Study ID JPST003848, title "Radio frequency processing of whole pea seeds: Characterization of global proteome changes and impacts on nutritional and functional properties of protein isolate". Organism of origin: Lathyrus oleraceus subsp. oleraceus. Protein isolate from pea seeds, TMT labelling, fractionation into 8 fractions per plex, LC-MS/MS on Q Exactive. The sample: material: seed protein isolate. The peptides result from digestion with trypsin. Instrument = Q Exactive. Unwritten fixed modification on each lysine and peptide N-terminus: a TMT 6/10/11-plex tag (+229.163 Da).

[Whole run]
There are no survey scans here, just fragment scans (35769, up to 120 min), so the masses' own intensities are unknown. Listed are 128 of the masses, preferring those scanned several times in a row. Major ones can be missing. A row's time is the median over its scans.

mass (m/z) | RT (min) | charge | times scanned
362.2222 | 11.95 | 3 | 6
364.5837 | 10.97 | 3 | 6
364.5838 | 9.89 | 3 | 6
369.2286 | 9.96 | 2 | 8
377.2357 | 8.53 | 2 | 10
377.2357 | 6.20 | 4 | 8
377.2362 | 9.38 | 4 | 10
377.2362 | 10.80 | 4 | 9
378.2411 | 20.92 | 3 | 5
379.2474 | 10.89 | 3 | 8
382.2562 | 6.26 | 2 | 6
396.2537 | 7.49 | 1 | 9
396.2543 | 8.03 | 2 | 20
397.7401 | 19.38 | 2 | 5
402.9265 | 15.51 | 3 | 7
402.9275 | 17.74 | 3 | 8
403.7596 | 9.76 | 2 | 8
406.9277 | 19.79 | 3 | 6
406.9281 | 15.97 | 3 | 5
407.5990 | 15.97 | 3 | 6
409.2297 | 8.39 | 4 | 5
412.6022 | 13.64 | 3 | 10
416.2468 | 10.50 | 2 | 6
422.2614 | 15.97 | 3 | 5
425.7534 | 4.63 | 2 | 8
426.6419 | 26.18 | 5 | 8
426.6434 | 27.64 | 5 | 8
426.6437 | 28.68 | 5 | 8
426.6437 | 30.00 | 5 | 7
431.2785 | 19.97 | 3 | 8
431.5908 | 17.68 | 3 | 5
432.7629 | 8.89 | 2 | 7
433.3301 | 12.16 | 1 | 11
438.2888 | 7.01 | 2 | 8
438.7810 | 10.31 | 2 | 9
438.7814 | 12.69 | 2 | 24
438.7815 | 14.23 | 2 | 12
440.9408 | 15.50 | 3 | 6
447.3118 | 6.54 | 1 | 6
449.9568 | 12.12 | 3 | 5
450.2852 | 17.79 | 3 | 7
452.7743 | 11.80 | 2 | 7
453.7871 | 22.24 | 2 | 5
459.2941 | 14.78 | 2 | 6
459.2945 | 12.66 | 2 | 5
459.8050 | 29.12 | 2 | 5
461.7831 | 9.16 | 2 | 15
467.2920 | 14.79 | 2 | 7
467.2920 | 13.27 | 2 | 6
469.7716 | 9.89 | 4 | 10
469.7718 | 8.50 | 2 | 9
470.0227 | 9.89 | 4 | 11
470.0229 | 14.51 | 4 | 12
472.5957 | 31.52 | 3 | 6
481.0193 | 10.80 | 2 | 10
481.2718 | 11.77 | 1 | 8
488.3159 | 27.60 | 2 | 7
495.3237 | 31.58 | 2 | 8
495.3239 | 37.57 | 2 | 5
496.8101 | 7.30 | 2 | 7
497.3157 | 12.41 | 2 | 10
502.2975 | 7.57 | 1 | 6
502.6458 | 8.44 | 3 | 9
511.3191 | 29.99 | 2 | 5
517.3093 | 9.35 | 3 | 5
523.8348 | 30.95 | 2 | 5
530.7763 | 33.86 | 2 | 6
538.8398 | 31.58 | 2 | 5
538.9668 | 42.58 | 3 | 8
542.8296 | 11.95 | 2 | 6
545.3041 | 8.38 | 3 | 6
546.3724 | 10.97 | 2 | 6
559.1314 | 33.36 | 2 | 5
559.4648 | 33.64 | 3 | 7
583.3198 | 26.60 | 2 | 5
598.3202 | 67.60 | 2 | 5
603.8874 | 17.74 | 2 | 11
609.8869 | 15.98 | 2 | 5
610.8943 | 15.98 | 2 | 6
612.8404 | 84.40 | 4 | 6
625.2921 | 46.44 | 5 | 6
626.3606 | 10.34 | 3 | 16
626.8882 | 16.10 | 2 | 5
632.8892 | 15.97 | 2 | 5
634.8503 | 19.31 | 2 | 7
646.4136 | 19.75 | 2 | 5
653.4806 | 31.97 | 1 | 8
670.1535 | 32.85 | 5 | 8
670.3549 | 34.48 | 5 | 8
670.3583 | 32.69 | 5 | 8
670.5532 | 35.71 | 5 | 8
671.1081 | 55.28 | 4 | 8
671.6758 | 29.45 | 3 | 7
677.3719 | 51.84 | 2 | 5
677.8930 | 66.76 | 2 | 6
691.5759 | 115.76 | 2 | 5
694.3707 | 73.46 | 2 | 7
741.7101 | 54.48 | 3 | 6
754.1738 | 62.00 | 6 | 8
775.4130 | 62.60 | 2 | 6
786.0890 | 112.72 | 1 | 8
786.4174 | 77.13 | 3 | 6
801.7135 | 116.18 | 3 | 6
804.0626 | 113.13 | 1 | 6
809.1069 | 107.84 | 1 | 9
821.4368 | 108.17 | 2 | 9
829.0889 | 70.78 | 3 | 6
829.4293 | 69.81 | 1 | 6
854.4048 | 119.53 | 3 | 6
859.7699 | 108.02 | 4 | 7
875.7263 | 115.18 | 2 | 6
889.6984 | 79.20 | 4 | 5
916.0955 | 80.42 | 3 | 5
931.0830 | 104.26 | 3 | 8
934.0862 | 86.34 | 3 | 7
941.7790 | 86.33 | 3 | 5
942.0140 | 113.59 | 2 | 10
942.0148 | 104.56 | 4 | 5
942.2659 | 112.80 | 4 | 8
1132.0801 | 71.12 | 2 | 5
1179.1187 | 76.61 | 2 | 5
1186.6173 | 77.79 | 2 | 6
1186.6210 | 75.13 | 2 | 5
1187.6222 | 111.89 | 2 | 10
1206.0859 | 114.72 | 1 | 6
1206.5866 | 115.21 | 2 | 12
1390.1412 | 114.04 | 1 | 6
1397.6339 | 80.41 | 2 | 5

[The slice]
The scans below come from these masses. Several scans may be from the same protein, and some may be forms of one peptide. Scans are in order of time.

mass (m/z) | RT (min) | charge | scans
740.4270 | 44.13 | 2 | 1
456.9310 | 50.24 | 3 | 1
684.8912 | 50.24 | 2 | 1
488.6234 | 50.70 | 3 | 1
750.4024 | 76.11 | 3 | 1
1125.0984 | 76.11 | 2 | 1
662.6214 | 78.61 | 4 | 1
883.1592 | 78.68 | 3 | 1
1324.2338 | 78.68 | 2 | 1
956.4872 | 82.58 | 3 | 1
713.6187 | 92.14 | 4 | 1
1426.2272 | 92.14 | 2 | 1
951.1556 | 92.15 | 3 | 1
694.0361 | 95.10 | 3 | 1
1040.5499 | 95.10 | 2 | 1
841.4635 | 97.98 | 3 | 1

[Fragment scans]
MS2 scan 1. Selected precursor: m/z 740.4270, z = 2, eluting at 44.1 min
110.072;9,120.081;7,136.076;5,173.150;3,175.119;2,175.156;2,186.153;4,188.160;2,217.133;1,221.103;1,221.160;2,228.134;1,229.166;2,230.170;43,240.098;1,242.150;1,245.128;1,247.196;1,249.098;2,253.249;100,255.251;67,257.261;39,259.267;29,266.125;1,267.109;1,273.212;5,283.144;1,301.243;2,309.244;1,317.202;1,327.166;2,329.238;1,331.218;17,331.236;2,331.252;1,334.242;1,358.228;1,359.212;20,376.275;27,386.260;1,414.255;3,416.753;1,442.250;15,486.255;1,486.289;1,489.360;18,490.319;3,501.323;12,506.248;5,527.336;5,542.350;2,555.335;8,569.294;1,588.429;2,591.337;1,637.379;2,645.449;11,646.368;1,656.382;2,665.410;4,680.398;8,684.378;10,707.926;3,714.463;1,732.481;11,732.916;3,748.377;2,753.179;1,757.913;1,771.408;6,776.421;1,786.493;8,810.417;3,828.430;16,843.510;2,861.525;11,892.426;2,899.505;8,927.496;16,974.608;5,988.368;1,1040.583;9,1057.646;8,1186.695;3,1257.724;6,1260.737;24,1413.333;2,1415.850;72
Top hit: EM(ox)IESGVIK [0.99]
Source protein: ATP synthase subunit beta (KIW84_065960, A0A9D4WEE2)
Interpreted peaks: y1 (376.275), y2 (489.360), y3 (588.429), y4 (645.449), y5 (732.481), y6 (861.525), y7 (974.608), b1 (359.212), b2 (506.248), b4 (748.377), b6 (892.426), y5-NH3²⁺ (358.228), y6-H2O (843.510), y8-CH4SO (1057.646), b2-CH4SO (442.250), b3-CH4SO (555.335), b4-CH4SO (684.378), b5-CH4SO (771.408), b6-CH4SO (828.430), b7-CH4SO (927.496), b8-CH4SO (1040.583), a1 (331.218), a3 (591.337), cleaved tag (230.170)

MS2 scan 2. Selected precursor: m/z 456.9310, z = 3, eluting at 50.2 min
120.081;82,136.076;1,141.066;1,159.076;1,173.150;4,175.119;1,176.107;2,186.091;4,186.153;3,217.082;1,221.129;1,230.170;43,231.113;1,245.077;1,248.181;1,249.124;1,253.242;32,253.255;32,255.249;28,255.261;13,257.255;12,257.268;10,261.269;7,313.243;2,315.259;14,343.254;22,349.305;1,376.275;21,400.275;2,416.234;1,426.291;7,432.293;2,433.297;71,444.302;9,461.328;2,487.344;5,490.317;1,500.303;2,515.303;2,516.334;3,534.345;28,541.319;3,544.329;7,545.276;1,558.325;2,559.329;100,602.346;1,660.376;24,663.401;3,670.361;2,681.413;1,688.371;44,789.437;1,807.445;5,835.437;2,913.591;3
Top hit: ITDEFTGK [0.99]
Source protein: ATP synthase subunit beta (KIW84_065960, A0A9D4WEE2)
Interpreted peaks: y1 (376.275), y2 (433.297), y3 (534.345), y4 (681.413), b1 (343.254), b2 (444.302), b3 (559.329), b4 (688.371), b5 (835.437), y3-H2O (516.334), y4-H2O (663.401), b2-H2O (426.291), b3-H2O (541.319), b4-H2O (670.361), a1 (315.259), a4 (660.376), a5 (807.445), internal-TG-H2O (141.066), internal-TG (159.076), internal-TD (217.082), internal-FT-CO (221.129), internal-FT-H2O (231.113), internal-DE (245.077), internal-FT (249.124), F immonium (120.081), cleaved tag (230.170)

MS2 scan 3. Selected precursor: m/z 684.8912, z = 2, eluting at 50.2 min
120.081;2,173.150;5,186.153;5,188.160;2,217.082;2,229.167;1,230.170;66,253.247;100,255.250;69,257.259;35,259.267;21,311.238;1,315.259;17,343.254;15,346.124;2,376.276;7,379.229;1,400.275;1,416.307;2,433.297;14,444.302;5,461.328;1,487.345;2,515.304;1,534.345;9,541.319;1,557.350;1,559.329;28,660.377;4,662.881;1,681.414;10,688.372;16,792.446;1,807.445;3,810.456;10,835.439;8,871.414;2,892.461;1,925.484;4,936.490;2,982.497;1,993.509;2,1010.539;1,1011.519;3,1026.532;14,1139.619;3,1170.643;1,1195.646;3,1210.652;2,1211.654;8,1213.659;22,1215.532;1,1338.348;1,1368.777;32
The same neutral mass as scan 2, at another charge and at about the same time. Shared peaks include scan 2's b2, b3, b4, b5, y1, y2, y3 and y4.
Top hit: ITDEFTGK [0.99]
Source protein: ATP synthase subunit beta (KIW84_065960, A0A9D4WEE2)
Interpreted peaks: y1 (376.276), y2 (433.297), y3 (534.345), y4 (681.414), y5 (810.456), y6 (925.484), y7 (1026.532), b1 (343.254), b2 (444.302), b3 (559.329), b4 (688.372), b5 (835.439), b6 (936.490), b7 (993.509), y5-H2O (792.446), b3-H2O (541.319), a1 (315.259), a2 (416.307), a4 (660.377), a5 (807.445), p (1368.777), internal-TDE (346.124), F immonium (120.081), cleaved tag (230.170)

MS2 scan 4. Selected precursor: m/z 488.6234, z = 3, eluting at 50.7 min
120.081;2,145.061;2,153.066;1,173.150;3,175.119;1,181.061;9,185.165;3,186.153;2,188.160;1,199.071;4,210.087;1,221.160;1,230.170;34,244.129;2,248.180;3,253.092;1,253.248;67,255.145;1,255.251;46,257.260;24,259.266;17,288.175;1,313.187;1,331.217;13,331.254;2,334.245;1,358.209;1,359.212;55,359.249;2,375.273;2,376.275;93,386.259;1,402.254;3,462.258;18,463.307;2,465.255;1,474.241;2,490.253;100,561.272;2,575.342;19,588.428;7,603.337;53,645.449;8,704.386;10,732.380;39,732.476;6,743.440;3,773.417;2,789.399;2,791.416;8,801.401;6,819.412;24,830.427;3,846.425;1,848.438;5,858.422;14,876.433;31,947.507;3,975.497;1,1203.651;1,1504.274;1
Against scan 1, the neutral mass is about 15.99 Da lighter. Shared peaks include scan 1's b1, y1, y3, y4 and y5. Shifted by that mass: that scan's b2 to 490.253, b4 to 732.380, b6 to 876.433.
Top hit: EMIESGVIK [0.99]
Source protein: ATP synthase subunit beta (KIW84_065960, A0A9D4WEE2)
Interpreted peaks: y1 (376.275), y3 (588.428), y4 (645.449), y5 (732.476), b1 (359.212), b2 (490.253), b3 (603.337), b4 (732.380), b5 (819.412), b6 (876.433), b7 (975.497), y1-NH3 (359.249), b5-H2O (801.401), b6-H2O (858.422), a1 (331.217), a2 (462.258), a3 (575.342), a4 (704.386), a5 (791.416), a6 (848.438), a7 (947.507), internal-SG (145.061), internal-SGV (244.129), cleaved tag (230.170)

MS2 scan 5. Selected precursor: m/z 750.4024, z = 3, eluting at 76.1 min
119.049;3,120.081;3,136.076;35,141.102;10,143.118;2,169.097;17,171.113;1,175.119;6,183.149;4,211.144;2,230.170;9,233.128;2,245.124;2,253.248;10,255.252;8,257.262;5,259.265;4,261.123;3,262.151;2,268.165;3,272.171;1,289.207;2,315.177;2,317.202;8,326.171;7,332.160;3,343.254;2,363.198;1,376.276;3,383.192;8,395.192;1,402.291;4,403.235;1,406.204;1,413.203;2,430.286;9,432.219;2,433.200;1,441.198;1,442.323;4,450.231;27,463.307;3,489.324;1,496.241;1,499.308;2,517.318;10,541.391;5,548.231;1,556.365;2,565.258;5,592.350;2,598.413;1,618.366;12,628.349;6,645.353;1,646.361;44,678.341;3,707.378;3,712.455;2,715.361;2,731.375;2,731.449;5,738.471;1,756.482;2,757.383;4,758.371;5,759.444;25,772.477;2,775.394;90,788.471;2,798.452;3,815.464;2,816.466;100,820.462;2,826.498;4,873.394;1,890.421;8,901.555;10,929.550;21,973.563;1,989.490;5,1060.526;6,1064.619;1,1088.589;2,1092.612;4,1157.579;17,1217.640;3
Top hit: SISELGIYPAVDPLDSTSR [0.99]
Source protein: ATP synthase subunit beta (KIW84_065960, A0A9D4WEE2)
Interpreted peaks: y1 (175.119), y2 (262.151), y3 (363.198), y4 (450.231), y5 (565.258), y6 (678.341), y7 (775.394), y8 (890.421), y9 (989.490), y10 (1060.526), y11 (1157.579), b1 (317.202), b2 (430.286), b3 (517.318), b4 (646.361), b5 (759.444), b6 (816.466), b7 (929.550), b8 (1092.612), y2-NH3 (245.124), y4-H2O (432.219), y4-NH3 (433.200), y5-NH3 (548.231), y7-H2O (757.383), y7-NH3 (758.371), y8-NH3 (873.394), b3-H2O (499.308), b4-H2O (628.349), b6-H2O (798.452), a1 (289.207), a2 (402.291), a3 (489.324), a4 (618.366), a5 (731.449), a6 (788.471), a7 (901.555), a8 (1064.619), internal-PA-CO (141.102), internal-LG-CO (143.118), internal-PA (169.097), internal-LG (171.113), internal-PL-CO (183.149), internal-PL (211.144), internal-YP-CO (233.128), internal-YP (261.123), internal-PAV (268.165), internal-DPL (326.171), internal-YPA (332.160), internal-PAVD (383.192), internal-PLDS (413.203), internal-DPLD (441.198), Y immonium (136.076), cleaved tag (230.170)

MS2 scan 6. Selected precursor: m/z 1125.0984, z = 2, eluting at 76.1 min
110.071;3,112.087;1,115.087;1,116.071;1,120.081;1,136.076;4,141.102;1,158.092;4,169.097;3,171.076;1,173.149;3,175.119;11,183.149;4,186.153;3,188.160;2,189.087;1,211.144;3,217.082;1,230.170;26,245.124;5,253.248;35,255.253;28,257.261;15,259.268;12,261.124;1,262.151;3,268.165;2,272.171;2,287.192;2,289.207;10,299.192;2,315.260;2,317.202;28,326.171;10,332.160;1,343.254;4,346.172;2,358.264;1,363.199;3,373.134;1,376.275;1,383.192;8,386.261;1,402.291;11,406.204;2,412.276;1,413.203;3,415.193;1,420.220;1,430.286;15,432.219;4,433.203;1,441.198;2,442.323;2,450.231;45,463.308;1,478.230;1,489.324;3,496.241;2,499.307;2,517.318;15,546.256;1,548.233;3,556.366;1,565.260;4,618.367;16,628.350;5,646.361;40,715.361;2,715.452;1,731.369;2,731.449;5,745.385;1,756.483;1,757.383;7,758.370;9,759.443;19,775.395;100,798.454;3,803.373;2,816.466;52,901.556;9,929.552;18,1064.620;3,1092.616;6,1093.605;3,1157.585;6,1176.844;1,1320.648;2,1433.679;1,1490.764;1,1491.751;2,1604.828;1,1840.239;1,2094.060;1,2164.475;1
Same neutral mass as scan 5, in a different charge state and at about the same time. The peaks in common include that scan's b8, y1, y2, y3, y4, y5, y7 and y11.
Top hit: SISELGIYPAVDPLDSTSR [0.99]
Source protein: ATP synthase subunit beta (KIW84_065960, A0A9D4WEE2)
Interpreted peaks: y1 (175.119), y2 (262.151), y3 (363.199), y4 (450.231), y5 (565.260), y7 (775.395), y11 (1157.585), y12 (1320.648), b1 (317.202), b2 (430.286), b3 (517.318), b4 (646.361), b5 (759.443), b6 (816.466), b7 (929.552), b8 (1092.616), y1-NH3 (158.092), y2-NH3 (245.124), y3-NH3 (346.172), y4-H2O (432.219), y4-NH3 (433.203), y5-NH3 (548.233), y7-H2O (757.383), y7-NH3 (758.370), b2-H2O (412.276), b3-H2O (499.307), b4-H2O (628.350), b6-H2O (798.454), a1 (289.207), a2 (402.291), a3 (489.324), a4 (618.367), a5 (731.449), a7 (901.556), a8 (1064.620), internal-PA-CO (141.102), internal-PA (169.097), internal-ST-H2O (171.076), internal-PL-CO (183.149), internal-ST (189.087), internal-PL (211.144), internal-SE (217.082), internal-YP (261.124), internal-PAV (268.165), internal-DPL (326.171), internal-YPA (332.160), internal-PAVD (383.192), internal-PLDS (413.203), internal-DPLD (441.198), R-NH3 immonium (112.087), Y immonium (136.076), cleaved tag (230.170)

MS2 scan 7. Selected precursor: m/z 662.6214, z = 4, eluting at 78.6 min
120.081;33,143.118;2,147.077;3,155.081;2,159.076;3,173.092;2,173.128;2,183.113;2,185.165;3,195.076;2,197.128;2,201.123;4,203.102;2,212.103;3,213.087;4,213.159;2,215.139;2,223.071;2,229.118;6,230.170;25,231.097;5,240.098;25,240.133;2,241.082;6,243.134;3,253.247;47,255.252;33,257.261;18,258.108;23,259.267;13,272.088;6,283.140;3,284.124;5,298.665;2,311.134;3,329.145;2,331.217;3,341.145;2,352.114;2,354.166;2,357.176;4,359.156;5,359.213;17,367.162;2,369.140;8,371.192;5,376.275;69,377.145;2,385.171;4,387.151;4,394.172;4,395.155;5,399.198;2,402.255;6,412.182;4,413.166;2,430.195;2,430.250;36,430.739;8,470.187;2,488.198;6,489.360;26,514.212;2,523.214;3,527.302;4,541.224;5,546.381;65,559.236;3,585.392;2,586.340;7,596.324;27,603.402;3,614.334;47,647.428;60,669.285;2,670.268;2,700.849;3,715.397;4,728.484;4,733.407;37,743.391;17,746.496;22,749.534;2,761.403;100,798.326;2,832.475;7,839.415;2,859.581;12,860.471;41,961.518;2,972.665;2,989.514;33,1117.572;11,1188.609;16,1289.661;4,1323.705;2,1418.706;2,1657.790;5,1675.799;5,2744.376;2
Top hit: EAPSFVEQATEQEILVTGIK [0.99]
Source protein: ATP synthase subunit beta (KIW84_065960, A0A9D4WEE2)
Interpreted peaks: y1 (376.275), y2 (489.360), y3 (546.381), y4 (647.428), y5 (746.496), y6 (859.581), y7 (972.665), b1 (359.213), b2 (430.250), b3 (527.302), b4 (614.334), b5 (761.403), b6 (860.471), b7 (989.514), b8 (1117.572), b9 (1188.609), b10 (1289.661), b11 (1418.706), b13 (1675.799), y5-H2O (728.484), b4-H2O (596.324), b5-H2O (743.391), b13-H2O (1657.790), a1 (331.217), a2 (402.255), a4 (586.340), a5 (733.407), a6 (832.475), a7 (961.518), internal-AT-H2O (155.081), internal-TG (159.076), internal-AT (173.092), internal-VT-CO (173.128), internal-VT-H2O (183.113), internal-LV-CO (185.165), internal-VT (201.123), internal-TE-CO (203.102), internal-TE-H2O (213.087), internal-LV (213.159), internal-EI-CO (215.139), internal-VE (229.118), internal-TE (231.097), internal-EQ-H2O (240.098), internal-EI (243.134), internal-EQ (258.108), internal-EQA-H2O (311.134), internal-EQA (329.145), internal-TEQ-H2O (341.145), internal-VEQ (357.176), internal-TEQ (359.156), internal-EQE-H2O (369.140), internal-QEI (371.192), internal-EQE (387.151), internal-EQAT (430.195), internal-TEQE (488.198), F immonium (120.081), cleaved tag (230.170)

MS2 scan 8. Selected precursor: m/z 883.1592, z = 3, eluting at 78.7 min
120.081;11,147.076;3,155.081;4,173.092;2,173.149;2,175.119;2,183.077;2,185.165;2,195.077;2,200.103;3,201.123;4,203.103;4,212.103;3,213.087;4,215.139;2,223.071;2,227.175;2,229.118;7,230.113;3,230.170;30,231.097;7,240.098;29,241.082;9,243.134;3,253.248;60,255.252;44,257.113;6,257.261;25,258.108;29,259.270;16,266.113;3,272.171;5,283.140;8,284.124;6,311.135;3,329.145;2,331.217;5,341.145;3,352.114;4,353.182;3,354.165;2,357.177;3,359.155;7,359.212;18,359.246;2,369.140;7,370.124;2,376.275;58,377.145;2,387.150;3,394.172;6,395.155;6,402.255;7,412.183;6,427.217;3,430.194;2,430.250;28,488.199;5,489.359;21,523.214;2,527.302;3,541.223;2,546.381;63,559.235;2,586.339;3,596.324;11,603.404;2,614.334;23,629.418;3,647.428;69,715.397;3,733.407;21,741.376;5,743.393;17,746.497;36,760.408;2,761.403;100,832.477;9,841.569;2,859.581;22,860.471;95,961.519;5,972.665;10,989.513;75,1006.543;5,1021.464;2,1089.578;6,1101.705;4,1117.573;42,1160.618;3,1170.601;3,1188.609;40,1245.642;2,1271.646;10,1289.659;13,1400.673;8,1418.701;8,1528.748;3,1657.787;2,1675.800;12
The same neutral mass as scan 7, in a different charge state and at about the same time. Recurring here: scan 7's b13, y1, y2, y3, y4, y5, y6 and y7.
Top hit: EAPSFVEQATEQEILVTGIK [0.99]
Source protein: ATP synthase subunit beta (KIW84_065960, A0A9D4WEE2)
Interpreted peaks: y1 (376.275), y2 (489.359), y3 (546.381), y4 (647.428), y5 (746.497), y6 (859.581), y7 (972.665), y8 (1101.705), b1 (359.212), b2 (430.250), b3 (527.302), b4 (614.334), b5 (761.403), b6 (860.471), b7 (989.513), b8 (1117.573), b9 (1188.609), b10 (1289.659), b11 (1418.701), b13 (1675.800), y1-NH3 (359.246), y4-H2O (629.418), y6-H2O (841.569), b4-H2O (596.324), b5-H2O (743.393), b9-H2O (1170.601), b10-H2O (1271.646), b12-H2O (1528.748), b13-H2O (1657.787), a1 (331.217), a2 (402.255), a4 (586.339), a5 (733.407), a6 (832.477), a7 (961.519), a8 (1089.578), a9 (1160.618), internal-AT-H2O (155.081), internal-AT (173.092), internal-QA (200.103), internal-VT (201.123), internal-TE-CO (203.103), internal-TE-H2O (213.087), internal-EI-CO (215.139), internal-IL (227.175), internal-VE (229.118), internal-EQ-CO (230.113), internal-TE (231.097), internal-EQ-H2O (240.098), internal-EI (243.134), internal-EQ (258.108), internal-EQA-H2O (311.135), internal-EQA (329.145), internal-TEQ-H2O (341.145), internal-VEQ (357.177), internal-TEQ (359.155), internal-EQE-H2O (369.140), internal-EQE (387.150), internal-EQAT (430.194), internal-TEQE (488.199), F immonium (120.081), cleaved tag (230.170)

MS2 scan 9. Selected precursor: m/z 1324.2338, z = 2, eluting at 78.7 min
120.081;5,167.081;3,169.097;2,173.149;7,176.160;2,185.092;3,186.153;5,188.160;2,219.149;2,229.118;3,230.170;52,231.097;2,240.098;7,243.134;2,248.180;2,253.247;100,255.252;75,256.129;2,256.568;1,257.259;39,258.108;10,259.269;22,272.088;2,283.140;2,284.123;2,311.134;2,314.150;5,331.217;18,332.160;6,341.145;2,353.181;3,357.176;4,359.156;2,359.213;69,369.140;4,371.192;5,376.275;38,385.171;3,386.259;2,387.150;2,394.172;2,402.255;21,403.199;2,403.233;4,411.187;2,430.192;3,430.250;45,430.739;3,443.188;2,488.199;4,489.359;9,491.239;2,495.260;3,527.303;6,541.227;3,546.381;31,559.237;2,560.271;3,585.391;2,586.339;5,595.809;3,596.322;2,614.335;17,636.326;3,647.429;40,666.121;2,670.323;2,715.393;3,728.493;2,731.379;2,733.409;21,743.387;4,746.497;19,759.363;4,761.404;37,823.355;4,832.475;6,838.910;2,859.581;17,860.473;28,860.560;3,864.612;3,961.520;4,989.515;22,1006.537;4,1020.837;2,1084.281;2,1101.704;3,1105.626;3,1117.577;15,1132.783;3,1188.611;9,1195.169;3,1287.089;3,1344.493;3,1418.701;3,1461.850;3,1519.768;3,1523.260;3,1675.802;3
Same neutral mass as scan 8, at another charge and at about the same time. The peaks in common include that scan's b13, y1, y2, y3, y4, y5, y6 and y8.
Top hit: EAPSFVEQATEQEILVTGIK [0.99]
Source protein: ATP synthase subunit beta (KIW84_065960, A0A9D4WEE2)
Interpreted peaks: y1 (376.275), y2 (489.359), y3 (546.381), y4 (647.429), y5 (746.497), y6 (859.581), y8 (1101.704), b1 (359.213), b2 (430.250), b3 (527.303), b4 (614.335), b5 (761.404), b6 (860.473), b7 (989.515), b8 (1117.577), b9 (1188.611), b11 (1418.701), b13 (1675.802), y5-H2O (728.493), b4-H2O (596.322), b5-H2O (743.387), a1 (331.217), a2 (402.255), a4 (586.339), a5 (733.409), a6 (832.475), a7 (961.520), internal-PS-H2O (167.081), internal-AP (169.097), internal-PS (185.092), internal-VE (229.118), internal-TE (231.097), internal-EQ-H2O (240.098), internal-EI (243.134), internal-APS (256.129), internal-EQ (258.108), internal-PSF-H2O (314.150), internal-PSF (332.160), internal-TEQ-H2O (341.145), internal-QEI-H2O (353.181), internal-VEQ (357.176), internal-TEQ (359.156), internal-EQE-H2O (369.140), internal-QEI (371.192), internal-EQE (387.150), internal-APSF (403.199), internal-EQAT (430.192), internal-TEQE (488.199), internal-PSFVE (560.271), F immonium (120.081), cleaved tag (230.170)

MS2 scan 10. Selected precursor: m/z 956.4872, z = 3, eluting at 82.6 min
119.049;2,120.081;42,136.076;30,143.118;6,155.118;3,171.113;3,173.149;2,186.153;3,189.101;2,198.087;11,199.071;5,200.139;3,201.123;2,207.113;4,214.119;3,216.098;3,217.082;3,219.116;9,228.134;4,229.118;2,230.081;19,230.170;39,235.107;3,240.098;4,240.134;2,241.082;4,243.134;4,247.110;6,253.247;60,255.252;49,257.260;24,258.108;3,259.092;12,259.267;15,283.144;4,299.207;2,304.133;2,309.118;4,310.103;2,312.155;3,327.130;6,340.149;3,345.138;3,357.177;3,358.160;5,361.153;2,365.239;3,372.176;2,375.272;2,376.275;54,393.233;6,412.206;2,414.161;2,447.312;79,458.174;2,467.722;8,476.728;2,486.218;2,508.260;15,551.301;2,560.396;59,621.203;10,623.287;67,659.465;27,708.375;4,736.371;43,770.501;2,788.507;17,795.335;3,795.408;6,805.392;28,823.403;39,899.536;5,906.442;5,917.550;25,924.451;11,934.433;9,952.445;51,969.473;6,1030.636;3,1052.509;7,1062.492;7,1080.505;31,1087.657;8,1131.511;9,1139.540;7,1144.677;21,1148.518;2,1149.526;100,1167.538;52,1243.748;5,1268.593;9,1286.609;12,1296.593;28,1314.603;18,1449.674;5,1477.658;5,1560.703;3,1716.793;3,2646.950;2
Top hit: YDDLSEQSFYM(ox)VGGIEEVIAK [0.99]
Source protein: ATP synthase subunit beta (KIW84_065960, A0A9D4WEE2)
Interpreted peaks: y1 (376.275), y2 (447.312), y3 (560.396), y4 (659.465), y5 (788.507), y6 (917.550), y7 (1030.636), y8 (1087.657), y9 (1144.677), y10 (1243.748), b1 (393.233), b2 (508.260), b3 (623.287), b4 (736.371), b5 (823.403), b6 (952.445), b7 (1080.505), b8 (1167.538), b9 (1314.603), b10 (1477.658), y5-H2O (770.501), y6-H2O (899.536), b5-H2O (805.392), b6-H2O (934.433), b7-H2O (1062.492), b8-H2O (1149.526), b9-H2O (1296.593), b11-CH4SO (1560.703), b13-CH4SO (1716.793), a1 (365.239), a4 (708.375), a5 (795.408), a6 (924.451), a7 (1052.509), a8 (1139.540), a9 (1286.609), a10 (1449.674), internal-GI-CO (143.118), internal-GI (171.113), internal-QS-H2O (198.087), internal-SE-H2O (199.071), internal-LS (201.123), internal-SF-CO (207.113), internal-VGG (214.119), internal-QS (216.098), internal-SE (217.082), internal-M(ox)V-CO (219.116), internal-GGI (228.134), internal-DL (229.118), internal-SF (235.107), internal-EQ-H2O (240.098), internal-EE-H2O (241.082), internal-IE (243.134), internal-M(ox)V (247.110), internal-EQ (258.108), internal-EE (259.092), internal-M(ox)VG (304.133), internal-SEQ-H2O (327.130), internal-EEV-H2O (340.149), internal-SEQ (345.138), internal-GGIE (357.177), internal-EEV (358.160), internal-M(ox)VGG (361.153), internal-IEE (372.176), internal-FYM(ox) (458.174), F immonium (120.081), Y immonium (136.076), cleaved tag (230.170)

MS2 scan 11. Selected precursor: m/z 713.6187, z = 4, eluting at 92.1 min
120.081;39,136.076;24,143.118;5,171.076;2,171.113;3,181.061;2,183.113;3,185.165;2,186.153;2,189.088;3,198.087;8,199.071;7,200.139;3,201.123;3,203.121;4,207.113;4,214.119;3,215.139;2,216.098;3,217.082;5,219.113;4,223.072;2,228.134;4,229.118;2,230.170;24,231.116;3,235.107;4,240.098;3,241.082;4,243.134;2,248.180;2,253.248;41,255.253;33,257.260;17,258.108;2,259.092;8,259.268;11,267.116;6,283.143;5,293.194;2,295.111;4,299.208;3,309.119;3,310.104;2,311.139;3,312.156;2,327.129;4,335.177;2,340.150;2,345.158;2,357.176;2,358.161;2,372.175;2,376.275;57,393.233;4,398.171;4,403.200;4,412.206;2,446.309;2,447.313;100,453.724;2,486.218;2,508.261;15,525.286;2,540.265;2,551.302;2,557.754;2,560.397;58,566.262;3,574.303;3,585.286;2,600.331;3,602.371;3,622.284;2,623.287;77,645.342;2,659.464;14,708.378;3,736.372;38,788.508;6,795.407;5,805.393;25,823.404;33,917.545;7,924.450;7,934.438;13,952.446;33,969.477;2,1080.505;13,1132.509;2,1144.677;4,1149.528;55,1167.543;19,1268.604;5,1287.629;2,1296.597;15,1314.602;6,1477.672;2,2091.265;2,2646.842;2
Relative to scan 10, this peptide measures about 15.99 Da lighter. Recurring here: that scan's b10, y1, y2, y3, y4, y5, y6 and y9.
Top hit: YDDLSEQSFYMVGGIEEVIAK [0.99]
Source protein: ATP synthase subunit beta (KIW84_065960, A0A9D4WEE2)
Interpreted peaks: y1 (376.275), y2 (447.313), y3 (560.397), y4 (659.464), y5 (788.508), y6 (917.545), y9 (1144.677), b1 (393.233), b2 (508.261), b3 (623.287), b4 (736.372), b5 (823.404), b6 (952.446), b7 (1080.505), b8 (1167.543), b9 (1314.602), b10 (1477.672), b5-H2O (805.393), b6-H2O (934.438), b8-H2O (1149.528), b9-H2O (1296.597), a4 (708.378), a5 (795.407), a6 (924.450), internal-GI-CO (143.118), internal-GI (171.113), internal-LS-H2O (183.113), internal-SE-CO (189.088), internal-QS-H2O (198.087), internal-SE-H2O (199.071), internal-LS (201.123), internal-MV-CO (203.121), internal-SF-CO (207.113), internal-VGG (214.119), internal-IE-CO (215.139), internal-QS (216.098), internal-SE (217.082), internal-GGI (228.134), internal-DL (229.118), internal-MV (231.116), internal-SF (235.107), internal-EQ-H2O (240.098), internal-EE-H2O (241.082), internal-IE (243.134), internal-EQ (258.108), internal-EE (259.092), internal-YM-CO (267.116), internal-FY-CO (283.143), internal-YM (295.111), internal-FY (311.139), internal-EEV-H2O (340.150), internal-MVGG (345.158), internal-GGIE (357.176), internal-EEV (358.161), internal-IEE (372.175), internal-SFY (398.171), F immonium (120.081), Y immonium (136.076), cleaved tag (230.170)

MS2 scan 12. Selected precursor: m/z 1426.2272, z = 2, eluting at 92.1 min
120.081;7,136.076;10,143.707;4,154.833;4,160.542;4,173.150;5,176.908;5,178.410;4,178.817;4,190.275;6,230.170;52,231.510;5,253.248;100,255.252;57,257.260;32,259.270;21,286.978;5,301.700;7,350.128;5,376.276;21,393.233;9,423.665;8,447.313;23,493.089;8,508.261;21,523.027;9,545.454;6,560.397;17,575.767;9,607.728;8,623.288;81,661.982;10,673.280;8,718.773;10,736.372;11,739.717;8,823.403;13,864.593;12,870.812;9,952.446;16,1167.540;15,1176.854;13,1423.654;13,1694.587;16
Same neutral mass as scan 11, at another charge and at about the same time. Recurring here: that scan's b3, b4, b5, b6, b8, y1, y2 and y3.
Top hit: YDDLSEQSFYMVGGIEEVIAK [0.99]
Source protein: ATP synthase subunit beta (KIW84_065960, A0A9D4WEE2)
Interpreted peaks: y1 (376.276), y2 (447.313), y3 (560.397), b1 (393.233), b2 (508.261), b3 (623.288), b4 (736.372), b5 (823.403), b6 (952.446), b8 (1167.540), F immonium (120.081), Y immonium (136.076), cleaved tag (230.170)

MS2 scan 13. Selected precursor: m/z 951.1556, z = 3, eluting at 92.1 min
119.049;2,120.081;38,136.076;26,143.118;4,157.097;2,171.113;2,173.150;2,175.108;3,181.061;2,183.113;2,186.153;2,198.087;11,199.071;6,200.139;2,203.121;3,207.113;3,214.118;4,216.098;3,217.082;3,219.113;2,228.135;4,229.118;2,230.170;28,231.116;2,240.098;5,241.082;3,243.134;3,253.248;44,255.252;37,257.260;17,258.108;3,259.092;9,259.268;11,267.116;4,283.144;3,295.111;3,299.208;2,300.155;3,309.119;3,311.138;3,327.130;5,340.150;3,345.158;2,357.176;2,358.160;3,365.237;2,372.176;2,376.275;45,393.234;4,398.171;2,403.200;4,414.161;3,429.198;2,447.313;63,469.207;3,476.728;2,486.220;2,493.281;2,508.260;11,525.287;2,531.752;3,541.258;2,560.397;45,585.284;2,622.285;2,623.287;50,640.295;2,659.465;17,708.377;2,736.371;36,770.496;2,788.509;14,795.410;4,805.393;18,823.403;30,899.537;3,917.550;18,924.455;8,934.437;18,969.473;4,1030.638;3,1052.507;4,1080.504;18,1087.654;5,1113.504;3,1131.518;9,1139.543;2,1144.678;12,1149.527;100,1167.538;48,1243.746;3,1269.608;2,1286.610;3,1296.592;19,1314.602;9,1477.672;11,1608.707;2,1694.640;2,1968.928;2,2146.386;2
The same neutral mass as scan 11, at another charge and at about the same time. Shared peaks include scan 11's b10, y1, y2, y3, y4, y5, y6 and y9.
Top hit: YDDLSEQSFYMVGGIEEVIAK [0.99]
Source protein: ATP synthase subunit beta (KIW84_065960, A0A9D4WEE2)
Interpreted peaks: y1 (376.275), y2 (447.313), y3 (560.397), y4 (659.465), y5 (788.509), y6 (917.550), y7 (1030.638), y8 (1087.654), y9 (1144.678), y10 (1243.746), b1 (393.234), b2 (508.260), b3 (623.287), b4 (736.371), b5 (823.403), b7 (1080.504), b8 (1167.538), b9 (1314.602), b10 (1477.672), b11 (1608.707), y5-H2O (770.496), y6-H2O (899.537), b5-H2O (805.393), b6-H2O (934.437), b8-H2O (1149.527), b9-H2O (1296.592), a1 (365.237), a4 (708.377), a5 (795.410), a7 (1052.507), a8 (1139.543), a9 (1286.610), internal-GI-CO (143.118), internal-VG (157.097), internal-GI (171.113), internal-QS-H2O (198.087), internal-SE-H2O (199.071), internal-MV-CO (203.121), internal-VGG (214.118), internal-QS (216.098), internal-SE (217.082), internal-GGI (228.135), internal-DL (229.118), internal-MV (231.116), internal-EQ-H2O (240.098), internal-EE-H2O (241.082), internal-IE (243.134), internal-EQ (258.108), internal-EE (259.092), internal-YM-CO (267.116), internal-FY-CO (283.144), internal-YM (295.111), internal-GIE (300.155), internal-FY (311.138), internal-EEV-H2O (340.150), internal-MVGG (345.158), internal-GGIE (357.176), internal-EEV (358.160), internal-IEE (372.176), internal-SFY (398.171), internal-GIEE (429.198), F immonium (120.081), Y immonium (136.076), cleaved tag (230.170)

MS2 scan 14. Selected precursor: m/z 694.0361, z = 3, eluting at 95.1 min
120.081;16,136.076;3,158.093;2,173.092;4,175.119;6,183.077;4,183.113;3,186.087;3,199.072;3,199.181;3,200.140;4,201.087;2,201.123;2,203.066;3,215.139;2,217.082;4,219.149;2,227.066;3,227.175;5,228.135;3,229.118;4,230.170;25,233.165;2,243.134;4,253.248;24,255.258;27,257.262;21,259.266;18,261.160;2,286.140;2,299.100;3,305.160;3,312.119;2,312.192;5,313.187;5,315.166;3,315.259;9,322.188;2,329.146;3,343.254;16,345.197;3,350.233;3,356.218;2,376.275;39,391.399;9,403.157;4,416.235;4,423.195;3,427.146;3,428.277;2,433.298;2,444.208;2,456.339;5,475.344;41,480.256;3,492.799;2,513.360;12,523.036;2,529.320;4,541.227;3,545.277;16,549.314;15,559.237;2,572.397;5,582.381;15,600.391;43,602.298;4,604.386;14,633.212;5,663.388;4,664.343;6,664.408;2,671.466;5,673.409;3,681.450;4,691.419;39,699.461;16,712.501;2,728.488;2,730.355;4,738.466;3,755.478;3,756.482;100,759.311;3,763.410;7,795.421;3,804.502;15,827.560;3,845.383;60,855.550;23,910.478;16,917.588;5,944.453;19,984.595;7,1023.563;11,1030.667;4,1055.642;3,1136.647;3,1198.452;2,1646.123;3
Top hit: DAEGQDVLLFVDNIFR [0.99]
Source protein: ATP synthase subunit beta (KIW84_065960, A0A9D4WEE2)
Interpreted peaks: y1 (175.119), y2 (322.188), y4 (549.314), y5 (664.343), y6 (763.410), y7 (910.478), y8 (1023.563), y9 (1136.647), b1 (345.197), b2 (416.235), b3 (545.277), b4 (602.298), b5 (730.355), b6 (845.383), b7 (944.453), y1-NH3 (158.093), y2-NH3 (305.160), internal-VDN (329.146), F immonium (120.081), cleaved tag (230.170)
Likely interfering peptide: ILGSVGVEAEDSNIELLLSEVK/4 at m/z 693.90, with y1 (376.275), b2 (456.339), y2 (475.344), b3 (513.360), b4 (600.391), y3 (604.386), y4 (691.419), b5 (699.461), b6 (756.482), y5 (804.502), b7 (855.550), y6 (917.588), b8 (984.595), y7 (1030.667)

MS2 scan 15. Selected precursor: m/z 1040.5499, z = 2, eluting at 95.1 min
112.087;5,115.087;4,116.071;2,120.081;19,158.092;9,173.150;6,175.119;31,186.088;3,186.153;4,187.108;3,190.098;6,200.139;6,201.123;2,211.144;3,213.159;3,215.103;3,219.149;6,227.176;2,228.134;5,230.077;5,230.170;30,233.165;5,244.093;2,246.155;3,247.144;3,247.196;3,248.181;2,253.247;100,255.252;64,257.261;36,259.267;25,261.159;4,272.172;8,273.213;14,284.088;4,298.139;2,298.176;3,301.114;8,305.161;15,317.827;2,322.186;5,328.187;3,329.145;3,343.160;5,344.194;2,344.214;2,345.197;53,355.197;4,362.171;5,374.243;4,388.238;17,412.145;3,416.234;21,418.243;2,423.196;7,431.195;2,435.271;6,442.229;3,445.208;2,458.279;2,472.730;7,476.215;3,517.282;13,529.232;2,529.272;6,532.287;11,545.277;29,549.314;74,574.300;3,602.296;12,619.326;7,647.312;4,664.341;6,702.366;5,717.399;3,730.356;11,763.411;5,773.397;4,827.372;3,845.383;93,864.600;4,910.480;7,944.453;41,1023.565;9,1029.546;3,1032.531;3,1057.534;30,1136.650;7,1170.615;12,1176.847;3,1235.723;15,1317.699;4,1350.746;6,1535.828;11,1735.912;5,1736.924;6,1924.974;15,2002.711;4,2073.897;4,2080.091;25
Same neutral mass as scan 14, in a different charge state and at about the same time. Recurring here: that scan's y1, y2, y4, y5, y6, y7, y8 and y9.
Top hit: DAEGQDVLLFVDNIFR [0.99]
Source protein: ATP synthase subunit beta (KIW84_065960, A0A9D4WEE2)
Interpreted peaks: y1 (175.119), y2 (322.186), y3 (435.271), y4 (549.314), y5 (664.341), y6 (763.411), y7 (910.480), y8 (1023.565), y9 (1136.650), y10 (1235.723), y11 (1350.746), y13 (1535.828), y15 (1735.912), b1 (345.197), b2 (416.234), b3 (545.277), b4 (602.296), b5 (730.356), b6 (845.383), b7 (944.453), b8 (1057.534), b9 (1170.615), b10 (1317.699), y1-NH3 (158.092), y2-NH3 (305.161), y3-NH3 (418.243), y4-NH3 (532.287), y5-NH3 (647.312), b6-H2O (827.372), a2 (388.238), a3 (517.282), a4 (574.300), a5 (702.366), a8 (1029.546), p (2080.091), internal-GQ (186.088), internal-DV-CO (187.108), internal-NI-CO (200.139), internal-VL (213.159), internal-DV (215.103), internal-FV-CO (219.149), internal-LL (227.176), internal-NI (228.134), internal-DN (230.077), internal-LF-CO (233.165), internal-QD (244.093), internal-FV (247.144), internal-LF (261.159), internal-GQD (301.114), internal-DVL (328.187), internal-VDN (329.145), internal-QDV (343.160), internal-FVD (362.171), internal-LLF (374.243), internal-VDNI (442.229), internal-FVDN (476.215), R-NH3 immonium (112.087), F immonium (120.081), cleaved tag (230.170), y15 isotope (1736.924)

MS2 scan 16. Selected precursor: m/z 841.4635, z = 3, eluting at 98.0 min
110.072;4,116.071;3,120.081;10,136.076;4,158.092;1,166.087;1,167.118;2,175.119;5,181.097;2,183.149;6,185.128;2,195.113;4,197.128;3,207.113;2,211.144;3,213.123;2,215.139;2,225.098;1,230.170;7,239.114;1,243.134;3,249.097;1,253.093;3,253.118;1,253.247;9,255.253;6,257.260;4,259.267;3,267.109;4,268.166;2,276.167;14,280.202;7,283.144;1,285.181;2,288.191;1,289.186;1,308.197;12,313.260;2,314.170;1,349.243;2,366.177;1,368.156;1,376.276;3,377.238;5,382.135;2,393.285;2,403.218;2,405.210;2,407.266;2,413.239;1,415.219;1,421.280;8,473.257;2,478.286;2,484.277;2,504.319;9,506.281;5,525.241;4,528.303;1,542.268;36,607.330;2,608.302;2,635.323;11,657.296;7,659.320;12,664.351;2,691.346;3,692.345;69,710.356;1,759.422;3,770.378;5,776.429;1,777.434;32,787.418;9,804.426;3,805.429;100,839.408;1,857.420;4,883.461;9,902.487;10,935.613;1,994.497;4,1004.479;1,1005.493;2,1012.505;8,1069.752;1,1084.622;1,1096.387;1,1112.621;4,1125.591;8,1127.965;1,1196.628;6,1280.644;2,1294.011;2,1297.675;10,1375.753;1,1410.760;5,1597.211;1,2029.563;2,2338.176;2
Top hit: FEEGLPPILTALELLDHETR [0.99]
Source protein: ATP synthase subunit beta (KIW84_065960, A0A9D4WEE2)
Interpreted peaks: y1 (175.119), y2 (276.167), y3 (405.210), y4 (542.268), y5 (657.296), y6 (770.378), y7 (883.461), y8 (1012.505), y9 (1125.591), y10 (1196.628), y11 (1297.675), y12 (1410.760), b1 (377.238), b2 (506.281), b3 (635.323), b4 (692.345), b5 (805.429), b6 (902.487), b8 (1112.621), y1-NH3 (158.092), y4-NH3 (525.241), y8-H2O (994.497), y11-NH3 (1280.644), b5-H2O (787.418), a1 (349.243), a2 (478.286), a3 (607.330), a4 (664.351), a5 (777.434), a8 (1084.622), internal-PP-CO (167.118), internal-LP-CO (183.149), internal-AL (185.128), internal-PP (195.113), internal-LT-H2O (197.128), internal-LP (211.144), internal-LT (215.139), internal-DH-CO (225.098), internal-HE-CO (239.114), internal-LE (243.134), internal-HE-H2O (249.097), internal-DH (253.093), internal-HE (267.109), internal-GLP (268.166), internal-LPP (308.197), internal-ALE (314.170), internal-LDH (366.177), internal-HET (368.156), internal-DHE (382.135), internal-TALE (415.219), internal-LPPI (421.280), H immonium (110.072), F immonium (120.081), cleaved tag (230.170)

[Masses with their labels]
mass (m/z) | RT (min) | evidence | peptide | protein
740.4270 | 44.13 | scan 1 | EM(ox)IESGVIK | ATP synthase subunit beta (A0A9D4WEE2)
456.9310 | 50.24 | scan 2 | ITDEFTGK | ATP synthase subunit beta (A0A9D4WEE2)
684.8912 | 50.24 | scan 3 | ITDEFTGK | ATP synthase subunit beta (A0A9D4WEE2)
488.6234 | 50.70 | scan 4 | EMIESGVIK | ATP synthase subunit beta (A0A9D4WEE2)
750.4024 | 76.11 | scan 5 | SISELGIYPAVDPLDSTSR | ATP synthase subunit beta (A0A9D4WEE2)
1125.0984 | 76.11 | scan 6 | SISELGIYPAVDPLDSTSR | ATP synthase subunit beta (A0A9D4WEE2)
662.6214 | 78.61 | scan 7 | EAPSFVEQATEQEILVTGIK | ATP synthase subunit beta (A0A9D4WEE2)
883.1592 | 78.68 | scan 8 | EAPSFVEQATEQEILVTGIK | ATP synthase subunit beta (A0A9D4WEE2)
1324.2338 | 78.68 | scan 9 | EAPSFVEQATEQEILVTGIK | ATP synthase subunit beta (A0A9D4WEE2)
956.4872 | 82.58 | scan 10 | YDDLSEQSFYM(ox)VGGIEEVIAK | ATP synthase subunit beta (A0A9D4WEE2)
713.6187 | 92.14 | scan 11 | YDDLSEQSFYMVGGIEEVIAK | ATP synthase subunit beta (A0A9D4WEE2)
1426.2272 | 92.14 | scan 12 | YDDLSEQSFYMVGGIEEVIAK | ATP synthase subunit beta (A0A9D4WEE2)
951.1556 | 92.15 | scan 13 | YDDLSEQSFYMVGGIEEVIAK | ATP synthase subunit beta (A0A9D4WEE2)
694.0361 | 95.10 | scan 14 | DAEGQDVLLFVDNIFR | ATP synthase subunit beta (A0A9D4WEE2)
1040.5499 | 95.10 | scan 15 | DAEGQDVLLFVDNIFR | ATP synthase subunit beta (A0A9D4WEE2)
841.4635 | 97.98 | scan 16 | FEEGLPPILTALELLDHETR | ATP synthase subunit beta (A0A9D4WEE2)

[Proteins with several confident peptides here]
- Scans 1, 2, 3, 4, 5, 6, 7, 8, 9, 10, 11, 12, 13, 14, 15 and 16: 7 peptides of ATP synthase subunit beta (KIW84_065960, A0A9D4WEE2). These scans cover residues 89-96, 114-133, 208-227, 288-296, 336-351, 429-447 and 540-560 of its 573 residues.